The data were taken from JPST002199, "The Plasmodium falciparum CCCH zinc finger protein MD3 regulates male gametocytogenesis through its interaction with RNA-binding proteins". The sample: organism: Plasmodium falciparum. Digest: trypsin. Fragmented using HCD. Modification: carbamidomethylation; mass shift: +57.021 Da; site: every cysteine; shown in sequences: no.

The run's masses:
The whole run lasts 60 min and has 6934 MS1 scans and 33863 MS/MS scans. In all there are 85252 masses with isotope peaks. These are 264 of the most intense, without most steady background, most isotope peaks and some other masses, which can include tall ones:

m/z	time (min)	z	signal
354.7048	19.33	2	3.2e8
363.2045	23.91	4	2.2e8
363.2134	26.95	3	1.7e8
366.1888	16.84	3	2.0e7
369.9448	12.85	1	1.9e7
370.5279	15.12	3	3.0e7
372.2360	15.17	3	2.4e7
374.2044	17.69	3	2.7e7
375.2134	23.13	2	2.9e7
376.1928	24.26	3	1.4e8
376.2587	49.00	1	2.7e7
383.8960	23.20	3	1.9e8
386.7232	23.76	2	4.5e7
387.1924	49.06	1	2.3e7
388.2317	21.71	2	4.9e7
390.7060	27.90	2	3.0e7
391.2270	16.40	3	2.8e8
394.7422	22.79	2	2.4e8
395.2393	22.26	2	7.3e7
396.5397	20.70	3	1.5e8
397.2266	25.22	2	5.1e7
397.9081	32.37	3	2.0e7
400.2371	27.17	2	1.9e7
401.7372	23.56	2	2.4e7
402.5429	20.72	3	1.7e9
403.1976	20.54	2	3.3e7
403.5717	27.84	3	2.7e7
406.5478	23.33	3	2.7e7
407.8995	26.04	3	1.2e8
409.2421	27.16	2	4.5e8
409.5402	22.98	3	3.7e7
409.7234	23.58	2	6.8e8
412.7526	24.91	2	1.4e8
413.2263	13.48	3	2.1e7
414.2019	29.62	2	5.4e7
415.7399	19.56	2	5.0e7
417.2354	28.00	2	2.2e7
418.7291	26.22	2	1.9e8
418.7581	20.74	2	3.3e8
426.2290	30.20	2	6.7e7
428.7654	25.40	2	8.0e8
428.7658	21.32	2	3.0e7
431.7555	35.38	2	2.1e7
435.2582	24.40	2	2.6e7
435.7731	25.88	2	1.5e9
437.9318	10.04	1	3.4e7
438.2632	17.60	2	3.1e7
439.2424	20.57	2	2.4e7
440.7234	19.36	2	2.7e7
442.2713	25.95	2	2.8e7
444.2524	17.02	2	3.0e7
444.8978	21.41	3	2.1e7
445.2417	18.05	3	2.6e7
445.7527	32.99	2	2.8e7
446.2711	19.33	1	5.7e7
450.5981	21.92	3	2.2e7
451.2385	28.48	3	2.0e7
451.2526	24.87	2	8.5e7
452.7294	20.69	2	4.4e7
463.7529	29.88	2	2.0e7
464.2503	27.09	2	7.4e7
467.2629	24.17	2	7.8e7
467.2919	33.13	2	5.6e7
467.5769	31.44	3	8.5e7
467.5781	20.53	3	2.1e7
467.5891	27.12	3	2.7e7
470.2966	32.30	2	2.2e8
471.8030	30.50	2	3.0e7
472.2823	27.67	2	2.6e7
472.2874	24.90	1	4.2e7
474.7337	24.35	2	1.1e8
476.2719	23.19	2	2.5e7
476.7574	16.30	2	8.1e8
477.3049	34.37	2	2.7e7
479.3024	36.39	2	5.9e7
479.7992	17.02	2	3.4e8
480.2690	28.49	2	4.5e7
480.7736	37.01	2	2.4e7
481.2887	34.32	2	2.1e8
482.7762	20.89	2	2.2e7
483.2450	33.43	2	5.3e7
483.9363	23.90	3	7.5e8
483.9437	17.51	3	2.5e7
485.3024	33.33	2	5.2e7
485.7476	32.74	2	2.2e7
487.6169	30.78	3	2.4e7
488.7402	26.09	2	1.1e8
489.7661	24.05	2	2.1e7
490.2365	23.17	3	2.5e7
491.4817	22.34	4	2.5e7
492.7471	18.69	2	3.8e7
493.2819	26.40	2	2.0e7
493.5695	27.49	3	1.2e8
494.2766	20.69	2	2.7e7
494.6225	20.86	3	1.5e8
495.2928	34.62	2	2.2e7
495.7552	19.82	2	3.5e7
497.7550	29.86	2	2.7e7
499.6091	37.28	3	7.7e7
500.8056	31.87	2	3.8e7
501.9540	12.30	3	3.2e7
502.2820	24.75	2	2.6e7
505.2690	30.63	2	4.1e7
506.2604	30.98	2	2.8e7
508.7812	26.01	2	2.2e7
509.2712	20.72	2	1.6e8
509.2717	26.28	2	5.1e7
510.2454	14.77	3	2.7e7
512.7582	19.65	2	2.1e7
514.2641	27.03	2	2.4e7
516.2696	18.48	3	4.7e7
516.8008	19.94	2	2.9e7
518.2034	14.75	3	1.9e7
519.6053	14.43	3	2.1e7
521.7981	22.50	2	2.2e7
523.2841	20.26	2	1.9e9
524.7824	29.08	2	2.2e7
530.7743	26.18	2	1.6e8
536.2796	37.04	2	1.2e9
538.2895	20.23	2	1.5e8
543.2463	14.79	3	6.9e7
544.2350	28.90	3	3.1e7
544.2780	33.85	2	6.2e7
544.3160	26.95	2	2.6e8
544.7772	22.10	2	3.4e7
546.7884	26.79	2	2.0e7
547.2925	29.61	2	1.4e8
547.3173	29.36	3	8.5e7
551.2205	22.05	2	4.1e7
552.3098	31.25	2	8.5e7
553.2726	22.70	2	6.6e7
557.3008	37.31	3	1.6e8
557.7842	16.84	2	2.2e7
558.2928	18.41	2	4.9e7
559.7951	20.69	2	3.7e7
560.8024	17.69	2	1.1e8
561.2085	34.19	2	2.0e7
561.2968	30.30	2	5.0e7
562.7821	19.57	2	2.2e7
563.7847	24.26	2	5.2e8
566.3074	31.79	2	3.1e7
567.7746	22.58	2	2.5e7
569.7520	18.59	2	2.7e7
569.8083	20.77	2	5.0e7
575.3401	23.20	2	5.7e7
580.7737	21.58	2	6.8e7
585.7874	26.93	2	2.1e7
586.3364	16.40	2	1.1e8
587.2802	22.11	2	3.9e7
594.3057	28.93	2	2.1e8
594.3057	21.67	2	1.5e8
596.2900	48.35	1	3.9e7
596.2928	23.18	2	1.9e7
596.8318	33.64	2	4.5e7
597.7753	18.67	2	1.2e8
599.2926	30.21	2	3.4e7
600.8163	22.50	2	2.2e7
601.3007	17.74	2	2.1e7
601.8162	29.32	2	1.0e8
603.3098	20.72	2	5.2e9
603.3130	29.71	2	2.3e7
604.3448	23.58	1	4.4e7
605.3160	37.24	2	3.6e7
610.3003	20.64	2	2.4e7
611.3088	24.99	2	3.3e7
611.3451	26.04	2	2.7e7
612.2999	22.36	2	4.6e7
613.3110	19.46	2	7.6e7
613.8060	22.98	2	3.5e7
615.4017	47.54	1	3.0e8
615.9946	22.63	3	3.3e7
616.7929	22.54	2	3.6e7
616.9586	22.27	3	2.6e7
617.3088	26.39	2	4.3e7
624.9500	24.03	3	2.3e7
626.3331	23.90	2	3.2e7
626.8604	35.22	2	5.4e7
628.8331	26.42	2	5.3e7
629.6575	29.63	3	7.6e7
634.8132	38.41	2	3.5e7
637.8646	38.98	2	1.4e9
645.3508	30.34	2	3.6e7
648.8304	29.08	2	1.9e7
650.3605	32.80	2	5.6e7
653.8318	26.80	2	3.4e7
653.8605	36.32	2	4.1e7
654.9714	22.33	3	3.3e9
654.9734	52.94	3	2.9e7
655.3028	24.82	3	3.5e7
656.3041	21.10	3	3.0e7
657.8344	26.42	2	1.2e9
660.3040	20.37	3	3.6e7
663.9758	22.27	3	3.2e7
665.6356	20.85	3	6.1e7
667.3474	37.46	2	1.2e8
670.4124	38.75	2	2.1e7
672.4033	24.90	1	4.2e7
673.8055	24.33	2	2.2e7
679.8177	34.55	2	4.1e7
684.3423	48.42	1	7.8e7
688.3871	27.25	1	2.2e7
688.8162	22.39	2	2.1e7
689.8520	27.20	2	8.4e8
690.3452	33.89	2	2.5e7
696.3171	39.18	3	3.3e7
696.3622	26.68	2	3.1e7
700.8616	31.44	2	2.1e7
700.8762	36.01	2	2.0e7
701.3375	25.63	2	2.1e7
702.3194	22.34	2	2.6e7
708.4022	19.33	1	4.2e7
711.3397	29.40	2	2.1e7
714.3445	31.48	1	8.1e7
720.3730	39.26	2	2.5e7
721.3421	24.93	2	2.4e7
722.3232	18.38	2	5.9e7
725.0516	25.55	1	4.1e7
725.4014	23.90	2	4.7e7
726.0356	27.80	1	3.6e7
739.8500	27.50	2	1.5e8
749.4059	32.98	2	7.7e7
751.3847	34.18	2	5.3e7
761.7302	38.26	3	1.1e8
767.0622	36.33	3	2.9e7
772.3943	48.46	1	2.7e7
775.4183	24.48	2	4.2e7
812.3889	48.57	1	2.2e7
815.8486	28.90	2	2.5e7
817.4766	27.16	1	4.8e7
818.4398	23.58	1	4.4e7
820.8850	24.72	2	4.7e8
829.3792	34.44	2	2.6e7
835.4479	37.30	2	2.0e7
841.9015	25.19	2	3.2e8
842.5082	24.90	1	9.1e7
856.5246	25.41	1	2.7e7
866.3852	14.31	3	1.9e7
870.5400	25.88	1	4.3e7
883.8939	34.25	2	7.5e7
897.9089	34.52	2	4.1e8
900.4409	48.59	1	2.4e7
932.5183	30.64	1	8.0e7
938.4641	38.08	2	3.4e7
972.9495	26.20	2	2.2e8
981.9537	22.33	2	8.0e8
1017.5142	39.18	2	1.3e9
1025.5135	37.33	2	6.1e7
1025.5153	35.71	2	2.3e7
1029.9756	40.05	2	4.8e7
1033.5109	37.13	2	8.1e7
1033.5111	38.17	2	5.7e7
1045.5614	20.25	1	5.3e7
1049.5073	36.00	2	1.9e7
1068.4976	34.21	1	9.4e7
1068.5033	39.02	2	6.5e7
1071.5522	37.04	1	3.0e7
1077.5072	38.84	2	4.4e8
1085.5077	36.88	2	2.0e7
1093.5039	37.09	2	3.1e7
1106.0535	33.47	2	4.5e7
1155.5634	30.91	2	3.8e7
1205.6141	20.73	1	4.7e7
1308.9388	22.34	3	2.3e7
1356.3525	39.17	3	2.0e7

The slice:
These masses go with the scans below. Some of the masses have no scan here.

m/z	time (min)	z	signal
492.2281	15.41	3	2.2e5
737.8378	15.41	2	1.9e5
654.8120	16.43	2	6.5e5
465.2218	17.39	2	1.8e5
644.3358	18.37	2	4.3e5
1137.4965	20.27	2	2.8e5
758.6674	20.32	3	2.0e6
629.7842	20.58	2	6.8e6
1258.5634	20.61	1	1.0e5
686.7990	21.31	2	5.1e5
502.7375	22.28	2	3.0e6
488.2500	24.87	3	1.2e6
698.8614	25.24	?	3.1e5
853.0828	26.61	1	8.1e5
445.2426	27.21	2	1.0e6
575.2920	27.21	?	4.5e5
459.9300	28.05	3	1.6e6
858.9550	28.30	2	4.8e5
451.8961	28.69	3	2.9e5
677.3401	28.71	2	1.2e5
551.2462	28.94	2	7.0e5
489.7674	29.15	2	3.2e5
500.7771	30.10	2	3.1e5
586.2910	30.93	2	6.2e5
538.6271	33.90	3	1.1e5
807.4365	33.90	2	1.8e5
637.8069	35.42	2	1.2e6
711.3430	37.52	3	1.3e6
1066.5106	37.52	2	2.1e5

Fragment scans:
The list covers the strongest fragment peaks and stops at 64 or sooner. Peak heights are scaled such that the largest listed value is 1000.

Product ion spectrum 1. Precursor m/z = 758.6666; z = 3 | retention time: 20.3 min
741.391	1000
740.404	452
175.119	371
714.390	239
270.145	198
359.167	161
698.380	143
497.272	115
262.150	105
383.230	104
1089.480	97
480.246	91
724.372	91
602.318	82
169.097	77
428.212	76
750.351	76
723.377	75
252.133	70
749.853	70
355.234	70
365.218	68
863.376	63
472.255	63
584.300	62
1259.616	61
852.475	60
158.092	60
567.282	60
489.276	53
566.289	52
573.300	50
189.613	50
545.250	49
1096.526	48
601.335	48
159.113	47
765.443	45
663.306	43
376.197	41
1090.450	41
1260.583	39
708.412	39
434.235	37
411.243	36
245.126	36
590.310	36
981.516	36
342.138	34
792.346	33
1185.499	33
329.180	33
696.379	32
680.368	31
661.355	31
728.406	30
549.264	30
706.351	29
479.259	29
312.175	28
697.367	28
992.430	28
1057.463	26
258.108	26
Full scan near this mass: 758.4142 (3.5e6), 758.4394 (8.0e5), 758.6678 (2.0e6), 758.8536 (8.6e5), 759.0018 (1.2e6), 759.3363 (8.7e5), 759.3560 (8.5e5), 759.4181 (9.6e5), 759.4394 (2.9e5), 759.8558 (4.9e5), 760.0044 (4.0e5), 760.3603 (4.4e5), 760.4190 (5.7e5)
Fragment ions: 158.092 y1-NH3, 159.113 a2, 169.097 b2-H2O, 175.119 y1, 245.126 y4++, 545.250 y10++, 663.306 y6, 792.346 y7, 863.376 y8, 992.430 y9, 1057.463 b9, 1089.480 y10, 1185.499 b10
Leading candidate: SVSEHTWTEQPEAESSQADR
Assignment confidence: 0.80

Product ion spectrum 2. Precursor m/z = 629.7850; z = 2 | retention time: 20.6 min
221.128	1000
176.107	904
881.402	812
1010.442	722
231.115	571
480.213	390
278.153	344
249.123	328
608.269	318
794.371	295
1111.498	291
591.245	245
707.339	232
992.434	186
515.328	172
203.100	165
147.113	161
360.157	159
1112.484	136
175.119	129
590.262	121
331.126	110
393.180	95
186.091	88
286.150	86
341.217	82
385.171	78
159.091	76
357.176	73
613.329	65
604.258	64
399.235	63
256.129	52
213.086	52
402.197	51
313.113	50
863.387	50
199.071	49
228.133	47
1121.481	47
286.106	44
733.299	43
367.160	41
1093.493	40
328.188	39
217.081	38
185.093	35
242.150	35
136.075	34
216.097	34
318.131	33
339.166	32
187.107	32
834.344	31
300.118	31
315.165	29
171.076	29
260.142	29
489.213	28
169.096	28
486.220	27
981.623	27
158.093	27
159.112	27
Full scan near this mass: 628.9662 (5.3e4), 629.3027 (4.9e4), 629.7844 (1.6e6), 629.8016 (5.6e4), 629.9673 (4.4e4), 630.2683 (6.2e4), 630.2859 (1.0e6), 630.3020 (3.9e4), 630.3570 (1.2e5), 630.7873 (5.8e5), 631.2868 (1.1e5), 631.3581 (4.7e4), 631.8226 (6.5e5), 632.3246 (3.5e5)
Fragment ions: 147.113 y1, 159.112 int(SV-CO), 169.096 int(SV-H2O), 187.107 int(SV), 199.071 int(ES-H2O), 216.097 int(QS), 217.081 int(ES), 221.128 a2, 228.133 int(VQ), 231.115 b2-H2O, 249.123 b2, 260.142 y2-H2O, 278.153 y2, 300.118 int(TES-H2O), 313.113 int(QSD-H2O), 315.165 int(SVQ), 318.131 int(TES), 331.126 int(QSD), 360.157 b3-H2O, 393.180 y3, 402.197 int(SSVQ), 480.213 y4, 590.262 y5-H2O, 591.245 y5-NH3, 608.269 y5, 707.339 y6, 794.371 y7, 863.387 y8-H2O, 881.402 y8, 992.434 y9-H2O, 1010.442 y9, 1111.498 y10
Leading candidate: FTESSVQSDMK
Assignment confidence: 0.99

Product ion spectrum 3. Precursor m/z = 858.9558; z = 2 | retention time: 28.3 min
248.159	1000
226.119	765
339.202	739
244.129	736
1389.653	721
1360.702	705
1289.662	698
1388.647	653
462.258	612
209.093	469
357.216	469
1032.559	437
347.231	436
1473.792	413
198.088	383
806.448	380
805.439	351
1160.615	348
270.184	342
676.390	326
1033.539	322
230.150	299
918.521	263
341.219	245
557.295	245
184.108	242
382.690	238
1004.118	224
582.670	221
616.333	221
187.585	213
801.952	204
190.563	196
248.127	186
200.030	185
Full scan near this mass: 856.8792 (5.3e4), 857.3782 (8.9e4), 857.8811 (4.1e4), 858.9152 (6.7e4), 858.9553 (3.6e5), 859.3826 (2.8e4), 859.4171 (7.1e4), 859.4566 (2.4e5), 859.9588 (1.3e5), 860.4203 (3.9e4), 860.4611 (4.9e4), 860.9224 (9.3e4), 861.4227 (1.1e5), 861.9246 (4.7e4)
Fragment ions: 226.119 b2-H2O, 230.150 y2-H2O, 244.129 b2, 248.159 y2, 339.202 b3-H2O, 347.231 y3, 357.216 b3, 462.258 y4, 557.295 b5, 676.390 y6, 805.439 y7, 918.521 y8, 1032.559 y9, 1160.615 y10, 1289.662 y11, 1360.702 y12, 1473.792 y13
Leading candidate: DKLAEQNLETLDVTK
Assignment confidence: 0.99

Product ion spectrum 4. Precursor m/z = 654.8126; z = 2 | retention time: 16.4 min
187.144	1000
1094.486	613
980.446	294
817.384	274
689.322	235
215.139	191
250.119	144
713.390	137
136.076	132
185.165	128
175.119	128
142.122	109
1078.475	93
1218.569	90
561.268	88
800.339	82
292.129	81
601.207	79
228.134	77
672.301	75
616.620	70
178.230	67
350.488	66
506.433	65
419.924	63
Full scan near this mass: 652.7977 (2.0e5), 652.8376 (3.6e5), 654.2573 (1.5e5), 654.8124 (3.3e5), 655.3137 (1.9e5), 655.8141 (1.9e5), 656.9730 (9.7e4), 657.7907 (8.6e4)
Fragment ions: 136.076 Y immonium, 175.119 y1, 187.144 a2, 215.139 b2, 228.134 int(IN), 292.129 int(YQ), 561.268 y4, 672.301 y5-NH3, 689.322 y5, 817.384 y6, 980.446 y7, 1094.486 y8
Leading candidate: TINYQQEQER
Assignment confidence: 0.99

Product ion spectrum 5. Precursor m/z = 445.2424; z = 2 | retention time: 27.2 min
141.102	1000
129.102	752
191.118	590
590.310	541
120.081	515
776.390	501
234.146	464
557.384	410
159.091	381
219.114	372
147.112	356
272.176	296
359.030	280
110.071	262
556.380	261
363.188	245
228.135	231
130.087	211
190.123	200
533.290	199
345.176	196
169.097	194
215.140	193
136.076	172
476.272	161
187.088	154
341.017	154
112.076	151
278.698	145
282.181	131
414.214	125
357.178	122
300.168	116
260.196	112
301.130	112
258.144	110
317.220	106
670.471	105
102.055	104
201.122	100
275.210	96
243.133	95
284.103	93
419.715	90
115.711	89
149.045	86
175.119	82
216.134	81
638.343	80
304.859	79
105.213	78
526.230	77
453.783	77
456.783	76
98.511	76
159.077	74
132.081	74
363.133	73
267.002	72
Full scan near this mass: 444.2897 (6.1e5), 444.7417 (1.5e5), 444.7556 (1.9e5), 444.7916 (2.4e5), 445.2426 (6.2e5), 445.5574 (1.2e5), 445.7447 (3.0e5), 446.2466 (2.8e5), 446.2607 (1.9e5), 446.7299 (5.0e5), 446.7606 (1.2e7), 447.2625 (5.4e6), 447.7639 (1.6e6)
Fragment ions: 102.055 E immonium, 129.102 y1-H2O, 130.087 y1-NH3, 147.112 y1, 159.091 W immonium, 216.134 y2-H2O, 234.146 y2, 272.176 a2, 300.168 b2, 345.176 y3-H2O, 357.178 int(NLE), 363.188 y3, 414.214 b3, 476.272 y4, 590.310 y5, 776.390 y6
Leading candidate: IWNLESK
Assignment confidence: 0.99

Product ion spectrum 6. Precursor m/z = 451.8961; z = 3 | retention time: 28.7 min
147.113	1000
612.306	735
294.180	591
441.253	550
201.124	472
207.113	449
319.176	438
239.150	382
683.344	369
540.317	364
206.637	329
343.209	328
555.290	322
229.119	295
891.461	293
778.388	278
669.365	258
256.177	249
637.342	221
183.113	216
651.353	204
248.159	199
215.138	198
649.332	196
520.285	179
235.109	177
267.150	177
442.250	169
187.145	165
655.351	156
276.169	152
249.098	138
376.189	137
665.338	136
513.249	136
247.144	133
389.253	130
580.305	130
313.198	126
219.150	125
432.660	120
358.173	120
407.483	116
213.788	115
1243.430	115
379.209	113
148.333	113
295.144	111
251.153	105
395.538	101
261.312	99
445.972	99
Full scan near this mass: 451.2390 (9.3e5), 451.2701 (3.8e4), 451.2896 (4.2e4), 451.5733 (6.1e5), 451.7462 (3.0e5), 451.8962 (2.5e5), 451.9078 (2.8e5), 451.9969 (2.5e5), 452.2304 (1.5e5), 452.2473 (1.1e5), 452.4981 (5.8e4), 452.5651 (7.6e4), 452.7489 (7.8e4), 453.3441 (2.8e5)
Fragment ions: 147.113 y1, 201.124 a2, 229.119 b2, 389.253 y3, 520.285 y4, 649.332 y5, 778.388 y6, 891.461 y7
Leading candidate: VESFLEEMNKK
Assignment confidence: 0.99
Probable co-eluting peptide: VRSPDGAEVFFK [z=3] - 256.177 b2, 294.180 y2, 343.209 b3, 441.253 y3, 540.317 y4, 555.290 b5, 669.365 y5, 683.344 b7

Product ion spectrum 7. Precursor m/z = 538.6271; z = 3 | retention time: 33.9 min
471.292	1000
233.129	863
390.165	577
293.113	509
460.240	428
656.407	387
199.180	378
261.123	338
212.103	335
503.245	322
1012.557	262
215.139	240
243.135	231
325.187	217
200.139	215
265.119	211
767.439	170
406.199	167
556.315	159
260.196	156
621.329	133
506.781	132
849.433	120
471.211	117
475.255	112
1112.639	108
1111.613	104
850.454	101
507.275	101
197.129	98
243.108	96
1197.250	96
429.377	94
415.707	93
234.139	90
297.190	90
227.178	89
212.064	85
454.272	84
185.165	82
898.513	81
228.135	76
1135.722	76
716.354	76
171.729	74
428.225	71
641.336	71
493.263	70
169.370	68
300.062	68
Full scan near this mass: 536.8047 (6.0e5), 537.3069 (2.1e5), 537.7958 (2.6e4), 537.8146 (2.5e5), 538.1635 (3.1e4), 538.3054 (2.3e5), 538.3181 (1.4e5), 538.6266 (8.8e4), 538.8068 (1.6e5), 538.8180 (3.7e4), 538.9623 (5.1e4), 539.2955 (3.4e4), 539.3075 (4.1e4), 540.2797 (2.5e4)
Fragment ions: 200.139 int(NI-CO), 212.103 int(PN), 215.139 int(EI-CO), 228.135 int(NI), 233.129 a2, 243.108 int(NQ), 243.135 int(EI), 260.196 y2, 261.123 b2, 265.119 int(YE-CO), 293.113 int(YE), 325.187 int(PNI), 390.165 b3, 406.199 int(YEI), 428.225 int(NQGK), 454.272 y4-NH3, 471.292 y4, 475.255 a4, 503.245 b4, 506.781 y9++, 556.315 y10++, 656.407 y6, 716.354 b6, 767.439 y7-NH3, 898.513 y8, 1012.557 y9, 1111.613 y10
Leading candidate: PYEIVNNQGKPNIK
Assignment confidence: 0.99

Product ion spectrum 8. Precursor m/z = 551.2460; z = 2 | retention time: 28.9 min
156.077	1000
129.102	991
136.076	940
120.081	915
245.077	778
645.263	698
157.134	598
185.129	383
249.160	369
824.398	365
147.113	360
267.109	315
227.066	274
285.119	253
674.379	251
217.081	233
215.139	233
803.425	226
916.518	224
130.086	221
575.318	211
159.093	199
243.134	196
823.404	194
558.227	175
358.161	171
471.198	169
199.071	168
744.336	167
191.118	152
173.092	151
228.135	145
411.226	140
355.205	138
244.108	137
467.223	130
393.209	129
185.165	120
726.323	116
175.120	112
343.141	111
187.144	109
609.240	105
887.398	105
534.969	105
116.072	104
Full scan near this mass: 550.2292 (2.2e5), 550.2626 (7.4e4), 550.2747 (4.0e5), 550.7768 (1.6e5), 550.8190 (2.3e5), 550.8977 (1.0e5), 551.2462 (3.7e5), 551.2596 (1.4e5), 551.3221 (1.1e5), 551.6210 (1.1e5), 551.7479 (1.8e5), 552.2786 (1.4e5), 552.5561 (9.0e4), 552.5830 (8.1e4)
Fragment ions: 156.077 y1, 159.093 W immonium, 217.081 a2, 227.066 b2-H2O, 245.077 b2, 267.109 y2-H2O, 285.119 y2, 358.161 b3, 471.198 y3, 558.227 y4, 645.263 y5, 726.323 y6-H2O, 744.336 y6
Leading candidate: EDLVSSWEH
Assignment confidence: 0.99

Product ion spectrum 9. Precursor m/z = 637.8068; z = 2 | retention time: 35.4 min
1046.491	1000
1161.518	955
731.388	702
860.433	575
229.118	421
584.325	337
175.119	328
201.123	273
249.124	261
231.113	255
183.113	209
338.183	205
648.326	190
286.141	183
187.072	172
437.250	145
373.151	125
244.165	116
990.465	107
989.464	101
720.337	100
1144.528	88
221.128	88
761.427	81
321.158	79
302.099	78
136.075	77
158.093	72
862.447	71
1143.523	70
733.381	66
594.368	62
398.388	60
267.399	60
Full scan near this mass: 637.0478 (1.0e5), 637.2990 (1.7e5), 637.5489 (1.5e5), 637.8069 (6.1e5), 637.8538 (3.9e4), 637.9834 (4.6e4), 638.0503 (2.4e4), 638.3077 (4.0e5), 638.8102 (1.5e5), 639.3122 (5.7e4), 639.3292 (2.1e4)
Fragment ions: 136.075 Y immonium, 158.093 y1-NH3, 175.119 y1, 187.072 int(GE), 201.123 a2, 229.118 b2, 286.141 b3, 302.099 int(DGE), 321.158 y2-NH3, 338.183 y2, 437.250 y3, 584.325 y4, 731.388 y5, 860.433 y6, 989.464 y7, 990.465 y7 iso1, 1046.491 y8, 1143.523 y9-H2O, 1144.528 y9-H2O iso1, 1161.518 y9
Leading candidate: IDGEEFFVYR
Assignment confidence: 0.99

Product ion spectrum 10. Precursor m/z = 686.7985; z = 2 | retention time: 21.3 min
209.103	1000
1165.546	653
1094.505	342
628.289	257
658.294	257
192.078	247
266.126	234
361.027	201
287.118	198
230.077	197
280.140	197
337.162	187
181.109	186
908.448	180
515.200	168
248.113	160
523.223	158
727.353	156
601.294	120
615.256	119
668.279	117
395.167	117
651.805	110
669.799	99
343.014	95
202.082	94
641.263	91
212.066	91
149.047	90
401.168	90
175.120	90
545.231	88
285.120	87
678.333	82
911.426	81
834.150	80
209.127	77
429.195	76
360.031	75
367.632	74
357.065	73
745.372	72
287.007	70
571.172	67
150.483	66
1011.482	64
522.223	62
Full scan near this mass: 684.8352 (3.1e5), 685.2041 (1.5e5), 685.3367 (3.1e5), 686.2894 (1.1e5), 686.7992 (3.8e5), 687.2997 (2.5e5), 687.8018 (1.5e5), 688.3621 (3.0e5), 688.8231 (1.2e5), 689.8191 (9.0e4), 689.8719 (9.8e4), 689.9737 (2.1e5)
Fragment ions: 202.082 a2, 212.066 b2-H2O, 230.077 b2, 287.118 y2, 401.168 y3, 515.200 y4, 628.289 y5, 727.353 y6
Leading candidate: DNTNSNVINNHM
Assignment confidence: 0.99

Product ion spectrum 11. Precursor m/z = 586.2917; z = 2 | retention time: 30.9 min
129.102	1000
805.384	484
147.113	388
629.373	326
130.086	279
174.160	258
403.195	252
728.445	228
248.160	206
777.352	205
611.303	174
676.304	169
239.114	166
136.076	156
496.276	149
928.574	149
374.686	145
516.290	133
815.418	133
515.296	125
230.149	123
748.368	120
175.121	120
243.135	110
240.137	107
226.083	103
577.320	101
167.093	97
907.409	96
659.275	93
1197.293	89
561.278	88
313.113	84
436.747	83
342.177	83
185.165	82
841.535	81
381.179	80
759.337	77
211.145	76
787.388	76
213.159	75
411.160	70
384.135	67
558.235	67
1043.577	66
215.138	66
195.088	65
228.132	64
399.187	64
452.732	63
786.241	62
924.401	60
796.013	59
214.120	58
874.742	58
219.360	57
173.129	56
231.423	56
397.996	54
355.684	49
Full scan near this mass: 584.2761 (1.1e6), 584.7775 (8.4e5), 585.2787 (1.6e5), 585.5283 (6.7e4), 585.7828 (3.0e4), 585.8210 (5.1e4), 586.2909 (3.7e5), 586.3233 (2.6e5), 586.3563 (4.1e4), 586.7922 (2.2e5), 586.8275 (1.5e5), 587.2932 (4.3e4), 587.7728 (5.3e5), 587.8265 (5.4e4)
Fragment ions: 129.102 y1-H2O, 130.086 y1-NH3, 147.113 y1, 230.149 y2-H2O, 248.160 y2, 496.276 y4, 561.278 b4, 611.303 y5, 659.275 b5-NH3, 676.304 b5, 759.337 b6-H2O, 777.352 b6
Leading candidate: [+42.0106]-SQFRDTFTK
Assignment confidence: 0.99

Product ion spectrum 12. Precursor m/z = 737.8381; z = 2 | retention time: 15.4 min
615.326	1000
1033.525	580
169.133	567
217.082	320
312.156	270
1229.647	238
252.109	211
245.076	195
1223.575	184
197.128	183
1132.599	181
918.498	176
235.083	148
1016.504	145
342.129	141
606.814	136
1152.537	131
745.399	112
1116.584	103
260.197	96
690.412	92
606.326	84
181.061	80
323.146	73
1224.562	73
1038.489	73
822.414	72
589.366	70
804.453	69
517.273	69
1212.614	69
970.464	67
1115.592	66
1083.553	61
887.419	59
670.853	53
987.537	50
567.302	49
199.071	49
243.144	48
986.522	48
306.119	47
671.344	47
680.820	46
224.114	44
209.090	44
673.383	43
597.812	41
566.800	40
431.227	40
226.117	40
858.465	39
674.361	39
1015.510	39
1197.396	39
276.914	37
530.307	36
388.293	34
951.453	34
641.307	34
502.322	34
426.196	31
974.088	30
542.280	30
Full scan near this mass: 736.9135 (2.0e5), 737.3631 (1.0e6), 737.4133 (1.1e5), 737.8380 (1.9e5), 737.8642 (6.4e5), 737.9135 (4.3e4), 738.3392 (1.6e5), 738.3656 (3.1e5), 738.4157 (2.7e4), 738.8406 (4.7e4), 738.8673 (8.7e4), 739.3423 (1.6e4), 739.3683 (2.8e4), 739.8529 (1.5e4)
Fragment ions: 224.114 a2, 235.083 b2-NH3, 252.109 b2, 306.119 b3-NH3, 323.146 b3, 530.307 y4, 680.820 y11++, 822.414 y6, 951.453 y7, 1038.489 y8, 1152.537 y9, 1223.575 y10
Leading candidate: NHANSEYEQNIR
Assignment confidence: 0.90
Probable co-eluting peptide: DEPVDNNTSNKLK [z=2] - 245.076 b2, 260.197 y2, 342.129 b3, 388.293 y3, 589.366 y5, 690.412 y6, 918.498 y8, 1033.525 y9, 1132.599 y10, 1229.647 y11

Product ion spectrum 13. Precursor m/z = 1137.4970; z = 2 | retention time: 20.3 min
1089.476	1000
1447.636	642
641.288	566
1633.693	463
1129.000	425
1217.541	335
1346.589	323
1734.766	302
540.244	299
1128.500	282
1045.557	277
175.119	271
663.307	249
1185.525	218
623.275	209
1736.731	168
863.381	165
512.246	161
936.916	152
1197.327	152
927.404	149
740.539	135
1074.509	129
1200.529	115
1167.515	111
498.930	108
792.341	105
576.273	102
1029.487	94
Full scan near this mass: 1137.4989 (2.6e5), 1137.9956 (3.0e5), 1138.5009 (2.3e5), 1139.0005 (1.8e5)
Fragment ions: 175.119 y1, 512.246 a5, 540.244 b5, 576.273 y5, 623.275 b6-H2O, 641.288 b6, 663.307 y6, 792.341 y7, 863.381 y8, 927.404 y16-H2O++, 1089.476 y10, 1128.500 p-H2O++, 1129.000 p-NH3++, 1167.515 b10-H2O, 1185.525 b10, 1200.529 y11-NH3, 1217.541 y11, 1346.589 y12, 1447.636 y13, 1633.693 y14, 1734.766 y15
Leading candidate: SVSEHTWTEQPEAESSQADR
Assignment confidence: 0.99

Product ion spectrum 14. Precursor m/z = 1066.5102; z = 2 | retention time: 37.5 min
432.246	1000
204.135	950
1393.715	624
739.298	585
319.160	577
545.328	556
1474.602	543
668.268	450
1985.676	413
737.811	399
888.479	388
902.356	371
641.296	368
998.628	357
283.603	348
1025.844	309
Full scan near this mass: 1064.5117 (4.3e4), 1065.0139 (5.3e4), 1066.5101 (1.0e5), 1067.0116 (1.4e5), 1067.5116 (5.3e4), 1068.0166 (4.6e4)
Fragment ions: 204.135 y2, 319.160 y3, 432.246 y4, 545.328 y5, 668.268 b6, 737.811 b13++, 739.298 b7, 902.356 b8, 1393.715 y12, 1474.602 b13
Leading candidate: DATNEHAYESLNELILDGK
Assignment confidence: 0.90

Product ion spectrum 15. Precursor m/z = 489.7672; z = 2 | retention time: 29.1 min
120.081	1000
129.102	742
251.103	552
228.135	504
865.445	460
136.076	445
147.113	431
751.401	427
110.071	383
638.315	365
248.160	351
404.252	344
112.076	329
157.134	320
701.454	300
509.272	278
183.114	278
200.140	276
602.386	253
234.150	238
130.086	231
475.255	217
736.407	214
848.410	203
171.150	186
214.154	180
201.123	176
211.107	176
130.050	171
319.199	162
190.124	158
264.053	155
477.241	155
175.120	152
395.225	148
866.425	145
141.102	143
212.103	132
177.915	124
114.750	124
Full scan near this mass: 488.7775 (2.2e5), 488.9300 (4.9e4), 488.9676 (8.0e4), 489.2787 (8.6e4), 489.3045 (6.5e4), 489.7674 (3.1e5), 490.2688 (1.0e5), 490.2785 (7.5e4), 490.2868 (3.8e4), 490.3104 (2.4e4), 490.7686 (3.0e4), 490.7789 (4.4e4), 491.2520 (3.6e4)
Fragment ions: 120.081 F immonium, 129.102 y1-H2O, 130.086 y1-NH3, 147.113 y1, 200.140 a2, 211.107 b2-NH3, 228.135 b2, 248.160 y2, 395.225 y3, 509.272 y4, 638.315 y5, 751.401 y6, 848.410 y7-NH3, 865.445 y7
Leading candidate: INIENFTK
Assignment confidence: 0.99

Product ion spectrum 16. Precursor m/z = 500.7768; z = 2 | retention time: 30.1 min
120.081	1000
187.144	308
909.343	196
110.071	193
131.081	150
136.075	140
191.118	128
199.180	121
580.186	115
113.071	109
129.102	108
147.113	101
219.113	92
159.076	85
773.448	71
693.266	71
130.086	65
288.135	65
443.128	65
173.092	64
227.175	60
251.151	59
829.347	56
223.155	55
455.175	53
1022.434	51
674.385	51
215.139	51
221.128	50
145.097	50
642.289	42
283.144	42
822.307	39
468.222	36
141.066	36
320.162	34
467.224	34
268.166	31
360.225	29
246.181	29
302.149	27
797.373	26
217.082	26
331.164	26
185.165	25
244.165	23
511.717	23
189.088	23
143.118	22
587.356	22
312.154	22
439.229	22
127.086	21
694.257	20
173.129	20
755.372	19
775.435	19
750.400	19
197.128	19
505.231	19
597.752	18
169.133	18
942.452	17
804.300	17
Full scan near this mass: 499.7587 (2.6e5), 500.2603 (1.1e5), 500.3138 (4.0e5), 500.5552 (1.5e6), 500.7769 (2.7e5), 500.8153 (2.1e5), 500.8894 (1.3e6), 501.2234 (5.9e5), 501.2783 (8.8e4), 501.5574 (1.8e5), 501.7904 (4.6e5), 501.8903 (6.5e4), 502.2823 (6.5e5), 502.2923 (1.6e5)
Fragment ions: 110.071 H immonium, 120.081 F immonium, 129.102 y1-H2O, 130.086 y1-NH3, 147.113 y1, 223.155 a2, 246.181 y2, 251.151 b2, 505.231 int(LFDE), 642.289 b5, 750.400 y6, 755.372 b6
Leading candidate: HLFDEIVK
Assignment confidence: 0.30

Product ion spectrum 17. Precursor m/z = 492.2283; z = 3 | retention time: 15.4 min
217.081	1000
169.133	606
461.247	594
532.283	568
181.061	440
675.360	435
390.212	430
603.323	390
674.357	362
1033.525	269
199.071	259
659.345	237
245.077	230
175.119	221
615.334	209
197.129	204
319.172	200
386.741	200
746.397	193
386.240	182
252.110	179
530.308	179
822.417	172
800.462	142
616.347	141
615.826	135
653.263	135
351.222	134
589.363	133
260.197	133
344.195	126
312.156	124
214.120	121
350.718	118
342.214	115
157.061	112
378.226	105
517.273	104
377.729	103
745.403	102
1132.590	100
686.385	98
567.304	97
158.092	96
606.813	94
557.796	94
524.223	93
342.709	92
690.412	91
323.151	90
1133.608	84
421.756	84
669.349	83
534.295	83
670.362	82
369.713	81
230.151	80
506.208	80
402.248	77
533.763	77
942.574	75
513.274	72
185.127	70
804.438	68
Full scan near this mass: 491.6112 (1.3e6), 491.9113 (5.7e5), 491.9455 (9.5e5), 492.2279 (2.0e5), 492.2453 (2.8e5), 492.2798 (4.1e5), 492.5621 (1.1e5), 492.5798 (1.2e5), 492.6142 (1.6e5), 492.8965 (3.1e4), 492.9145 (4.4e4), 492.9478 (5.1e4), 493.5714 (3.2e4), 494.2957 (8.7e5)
The same neutral mass as scan 12, in a different charge state and at about the same time. Shared peaks include scan 12's b2, b3, y4 and y6.
Fragment ions: 158.092 y1-NH3, 175.119 y1, 252.110 b2, 323.151 b3, 402.248 y3, 506.208 b5-H2O, 513.274 y4-NH3, 524.223 b5, 530.308 y4, 653.263 b6, 659.345 y5, 822.417 y6
Leading candidate: NHANSEYEQNIR
Assignment confidence: 0.90

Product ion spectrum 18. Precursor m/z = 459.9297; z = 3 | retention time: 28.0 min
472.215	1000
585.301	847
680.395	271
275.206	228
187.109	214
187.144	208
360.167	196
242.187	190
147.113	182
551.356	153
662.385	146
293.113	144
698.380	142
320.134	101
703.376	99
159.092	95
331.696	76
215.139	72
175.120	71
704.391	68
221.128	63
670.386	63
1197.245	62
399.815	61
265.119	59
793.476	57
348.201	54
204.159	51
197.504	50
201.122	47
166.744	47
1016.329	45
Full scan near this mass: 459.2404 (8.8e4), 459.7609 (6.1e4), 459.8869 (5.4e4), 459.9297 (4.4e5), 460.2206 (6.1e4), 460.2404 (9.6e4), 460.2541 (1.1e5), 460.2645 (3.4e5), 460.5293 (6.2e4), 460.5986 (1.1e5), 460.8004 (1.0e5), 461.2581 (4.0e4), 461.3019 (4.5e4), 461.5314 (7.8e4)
Fragment ions: 147.113 y1, 242.187 int(LK), 265.119 int(EY-CO), 275.206 y2, 293.113 int(EY), 331.696 y5-H2O++, 472.215 b4, 551.356 y4, 585.301 b5, 662.385 y5-H2O, 670.386 a6, 680.395 y5, 698.380 b6, 793.476 y6
Leading candidate: ERADLIEYLKK
Assignment confidence: 0.99

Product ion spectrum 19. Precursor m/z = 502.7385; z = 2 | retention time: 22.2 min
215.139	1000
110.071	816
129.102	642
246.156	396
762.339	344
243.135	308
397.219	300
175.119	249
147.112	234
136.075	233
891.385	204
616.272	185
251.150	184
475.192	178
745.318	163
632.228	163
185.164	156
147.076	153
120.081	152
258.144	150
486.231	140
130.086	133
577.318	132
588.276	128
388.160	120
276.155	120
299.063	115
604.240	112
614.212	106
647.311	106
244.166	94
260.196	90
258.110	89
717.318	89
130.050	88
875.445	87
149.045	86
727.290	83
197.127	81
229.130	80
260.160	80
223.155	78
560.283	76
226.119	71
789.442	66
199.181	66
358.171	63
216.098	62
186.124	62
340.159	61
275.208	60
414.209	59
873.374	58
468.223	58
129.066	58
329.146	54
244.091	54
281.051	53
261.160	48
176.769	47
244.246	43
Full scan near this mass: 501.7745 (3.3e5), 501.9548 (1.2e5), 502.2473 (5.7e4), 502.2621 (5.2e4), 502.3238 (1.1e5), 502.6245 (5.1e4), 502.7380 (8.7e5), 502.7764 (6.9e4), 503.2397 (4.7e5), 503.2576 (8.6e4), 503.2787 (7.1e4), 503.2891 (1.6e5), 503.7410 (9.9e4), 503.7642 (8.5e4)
Fragment ions: 110.071 H immonium, 129.066 y1-H2O, 130.050 y1-NH3, 136.075 Y immonium, 147.076 y1, 215.139 a2, 223.155 int(HL-CO), 243.135 b2, 251.150 int(HL), 260.160 y2, 388.160 int(SYH), 397.219 y3, 560.283 y4, 647.311 y5, 717.318 a6, 745.318 b6, 762.339 y6, 873.374 y7-H2O, 891.385 y7
Leading candidate: LEDSYHLQ
Assignment confidence: 0.99

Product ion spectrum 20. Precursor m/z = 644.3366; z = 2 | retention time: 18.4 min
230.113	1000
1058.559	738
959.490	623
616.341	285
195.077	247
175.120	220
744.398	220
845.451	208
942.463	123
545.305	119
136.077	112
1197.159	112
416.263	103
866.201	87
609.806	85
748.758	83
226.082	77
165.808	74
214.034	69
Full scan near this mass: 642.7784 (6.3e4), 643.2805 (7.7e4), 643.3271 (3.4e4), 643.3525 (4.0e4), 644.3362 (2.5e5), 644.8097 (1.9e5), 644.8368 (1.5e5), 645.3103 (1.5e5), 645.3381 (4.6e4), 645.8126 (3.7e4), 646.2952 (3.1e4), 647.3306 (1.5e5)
Fragment ions: 175.120 y1, 230.113 b2, 416.263 y3, 545.305 y4, 616.341 y5, 744.398 y6, 845.451 y7, 942.463 y8-NH3, 959.490 y8, 1058.559 y9
Leading candidate: TQVNTQAEQLR
Assignment confidence: 0.99

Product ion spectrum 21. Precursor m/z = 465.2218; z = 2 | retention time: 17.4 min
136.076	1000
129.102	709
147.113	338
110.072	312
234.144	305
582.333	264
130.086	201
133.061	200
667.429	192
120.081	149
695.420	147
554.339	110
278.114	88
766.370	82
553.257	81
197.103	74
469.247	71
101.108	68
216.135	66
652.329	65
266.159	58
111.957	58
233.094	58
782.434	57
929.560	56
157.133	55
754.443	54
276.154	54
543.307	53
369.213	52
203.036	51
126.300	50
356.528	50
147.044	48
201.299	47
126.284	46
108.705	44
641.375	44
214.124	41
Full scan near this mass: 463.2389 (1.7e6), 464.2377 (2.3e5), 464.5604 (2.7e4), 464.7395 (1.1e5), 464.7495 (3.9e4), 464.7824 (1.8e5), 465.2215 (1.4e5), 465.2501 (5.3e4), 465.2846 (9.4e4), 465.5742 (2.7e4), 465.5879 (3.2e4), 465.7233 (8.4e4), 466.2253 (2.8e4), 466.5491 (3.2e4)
Fragment ions: 101.108 K immonium, 129.102 y1-H2O, 130.086 y1-NH3, 136.076 Y immonium, 147.113 y1, 276.154 y2, 278.114 b2, 553.257 y4, 652.329 y5, 766.370 y6
Leading candidate: YNVNYEK
Assignment confidence: 0.95

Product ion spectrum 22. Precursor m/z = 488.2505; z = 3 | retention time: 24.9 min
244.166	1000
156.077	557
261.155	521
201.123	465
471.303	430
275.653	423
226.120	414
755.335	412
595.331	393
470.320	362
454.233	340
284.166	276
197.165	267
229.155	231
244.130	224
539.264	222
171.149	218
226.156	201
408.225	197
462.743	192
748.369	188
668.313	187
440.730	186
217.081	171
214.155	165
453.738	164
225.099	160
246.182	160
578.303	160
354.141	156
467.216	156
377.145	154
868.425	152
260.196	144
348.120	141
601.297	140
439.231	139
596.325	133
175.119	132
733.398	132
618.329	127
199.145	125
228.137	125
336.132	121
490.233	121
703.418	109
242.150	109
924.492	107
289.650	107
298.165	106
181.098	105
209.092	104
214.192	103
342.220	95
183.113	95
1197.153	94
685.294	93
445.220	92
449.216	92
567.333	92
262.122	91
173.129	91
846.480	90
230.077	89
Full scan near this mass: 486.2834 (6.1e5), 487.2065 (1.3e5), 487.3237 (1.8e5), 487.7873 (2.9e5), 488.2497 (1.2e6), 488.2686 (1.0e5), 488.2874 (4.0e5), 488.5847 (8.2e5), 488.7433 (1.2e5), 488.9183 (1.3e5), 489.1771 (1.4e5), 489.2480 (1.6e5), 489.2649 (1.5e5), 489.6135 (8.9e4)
Fragment ions: 214.192 a2, 244.130 y2-NH3, 261.155 y2, 289.650 b5-NH3++, 298.165 b5++, 336.132 int(ESH-H2O), 348.120 int(SEM), 354.141 int(ESH), 408.225 y3, 453.738 b8-H2O++, 454.233 b8-NH3++, 462.743 b8++, 539.264 y4, 578.303 b5-NH3, 595.331 b5, 668.313 y5, 755.335 y6, 868.425 y7, 924.492 b8
Leading candidate: KIESHLSEMFNK
Assignment confidence: 0.99

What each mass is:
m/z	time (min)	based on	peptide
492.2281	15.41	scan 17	NHANSEYEQNIR
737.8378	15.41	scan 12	NHANSEYEQNIR
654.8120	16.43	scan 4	TINYQQEQER
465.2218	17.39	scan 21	YNVNYEK
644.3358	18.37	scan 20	TQVNTQAEQLR
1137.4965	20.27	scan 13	SVSEHTWTEQPEAESSQADR
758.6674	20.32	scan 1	SVSEHTWTEQPEAESSQADR (uncertain)
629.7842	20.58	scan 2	FTESSVQSDMK
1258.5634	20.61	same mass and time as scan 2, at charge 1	FTESSVQSDMK
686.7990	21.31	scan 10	DNTNSNVINNHM
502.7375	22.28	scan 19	LEDSYHLQ
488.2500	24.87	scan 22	KIESHLSEMFNK
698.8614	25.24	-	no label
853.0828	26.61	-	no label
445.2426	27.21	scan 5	IWNLESK
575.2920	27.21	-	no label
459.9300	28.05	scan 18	ERADLIEYLKK
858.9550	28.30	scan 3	DKLAEQNLETLDVTK
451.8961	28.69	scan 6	VESFLEEMNKK
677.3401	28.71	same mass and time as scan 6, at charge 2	VESFLEEMNKK
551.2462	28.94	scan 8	EDLVSSWEH
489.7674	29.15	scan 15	INIENFTK
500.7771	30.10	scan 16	HLFDEIVK (only a guess)
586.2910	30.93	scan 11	[+42.0106]-SQFRDTFTK
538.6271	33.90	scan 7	PYEIVNNQGKPNIK
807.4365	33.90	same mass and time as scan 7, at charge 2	PYEIVNNQGKPNIK
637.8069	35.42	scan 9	IDGEEFFVYR
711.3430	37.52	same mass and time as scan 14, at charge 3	DATNEHAYESLNELILDGK
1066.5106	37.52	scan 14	DATNEHAYESLNELILDGK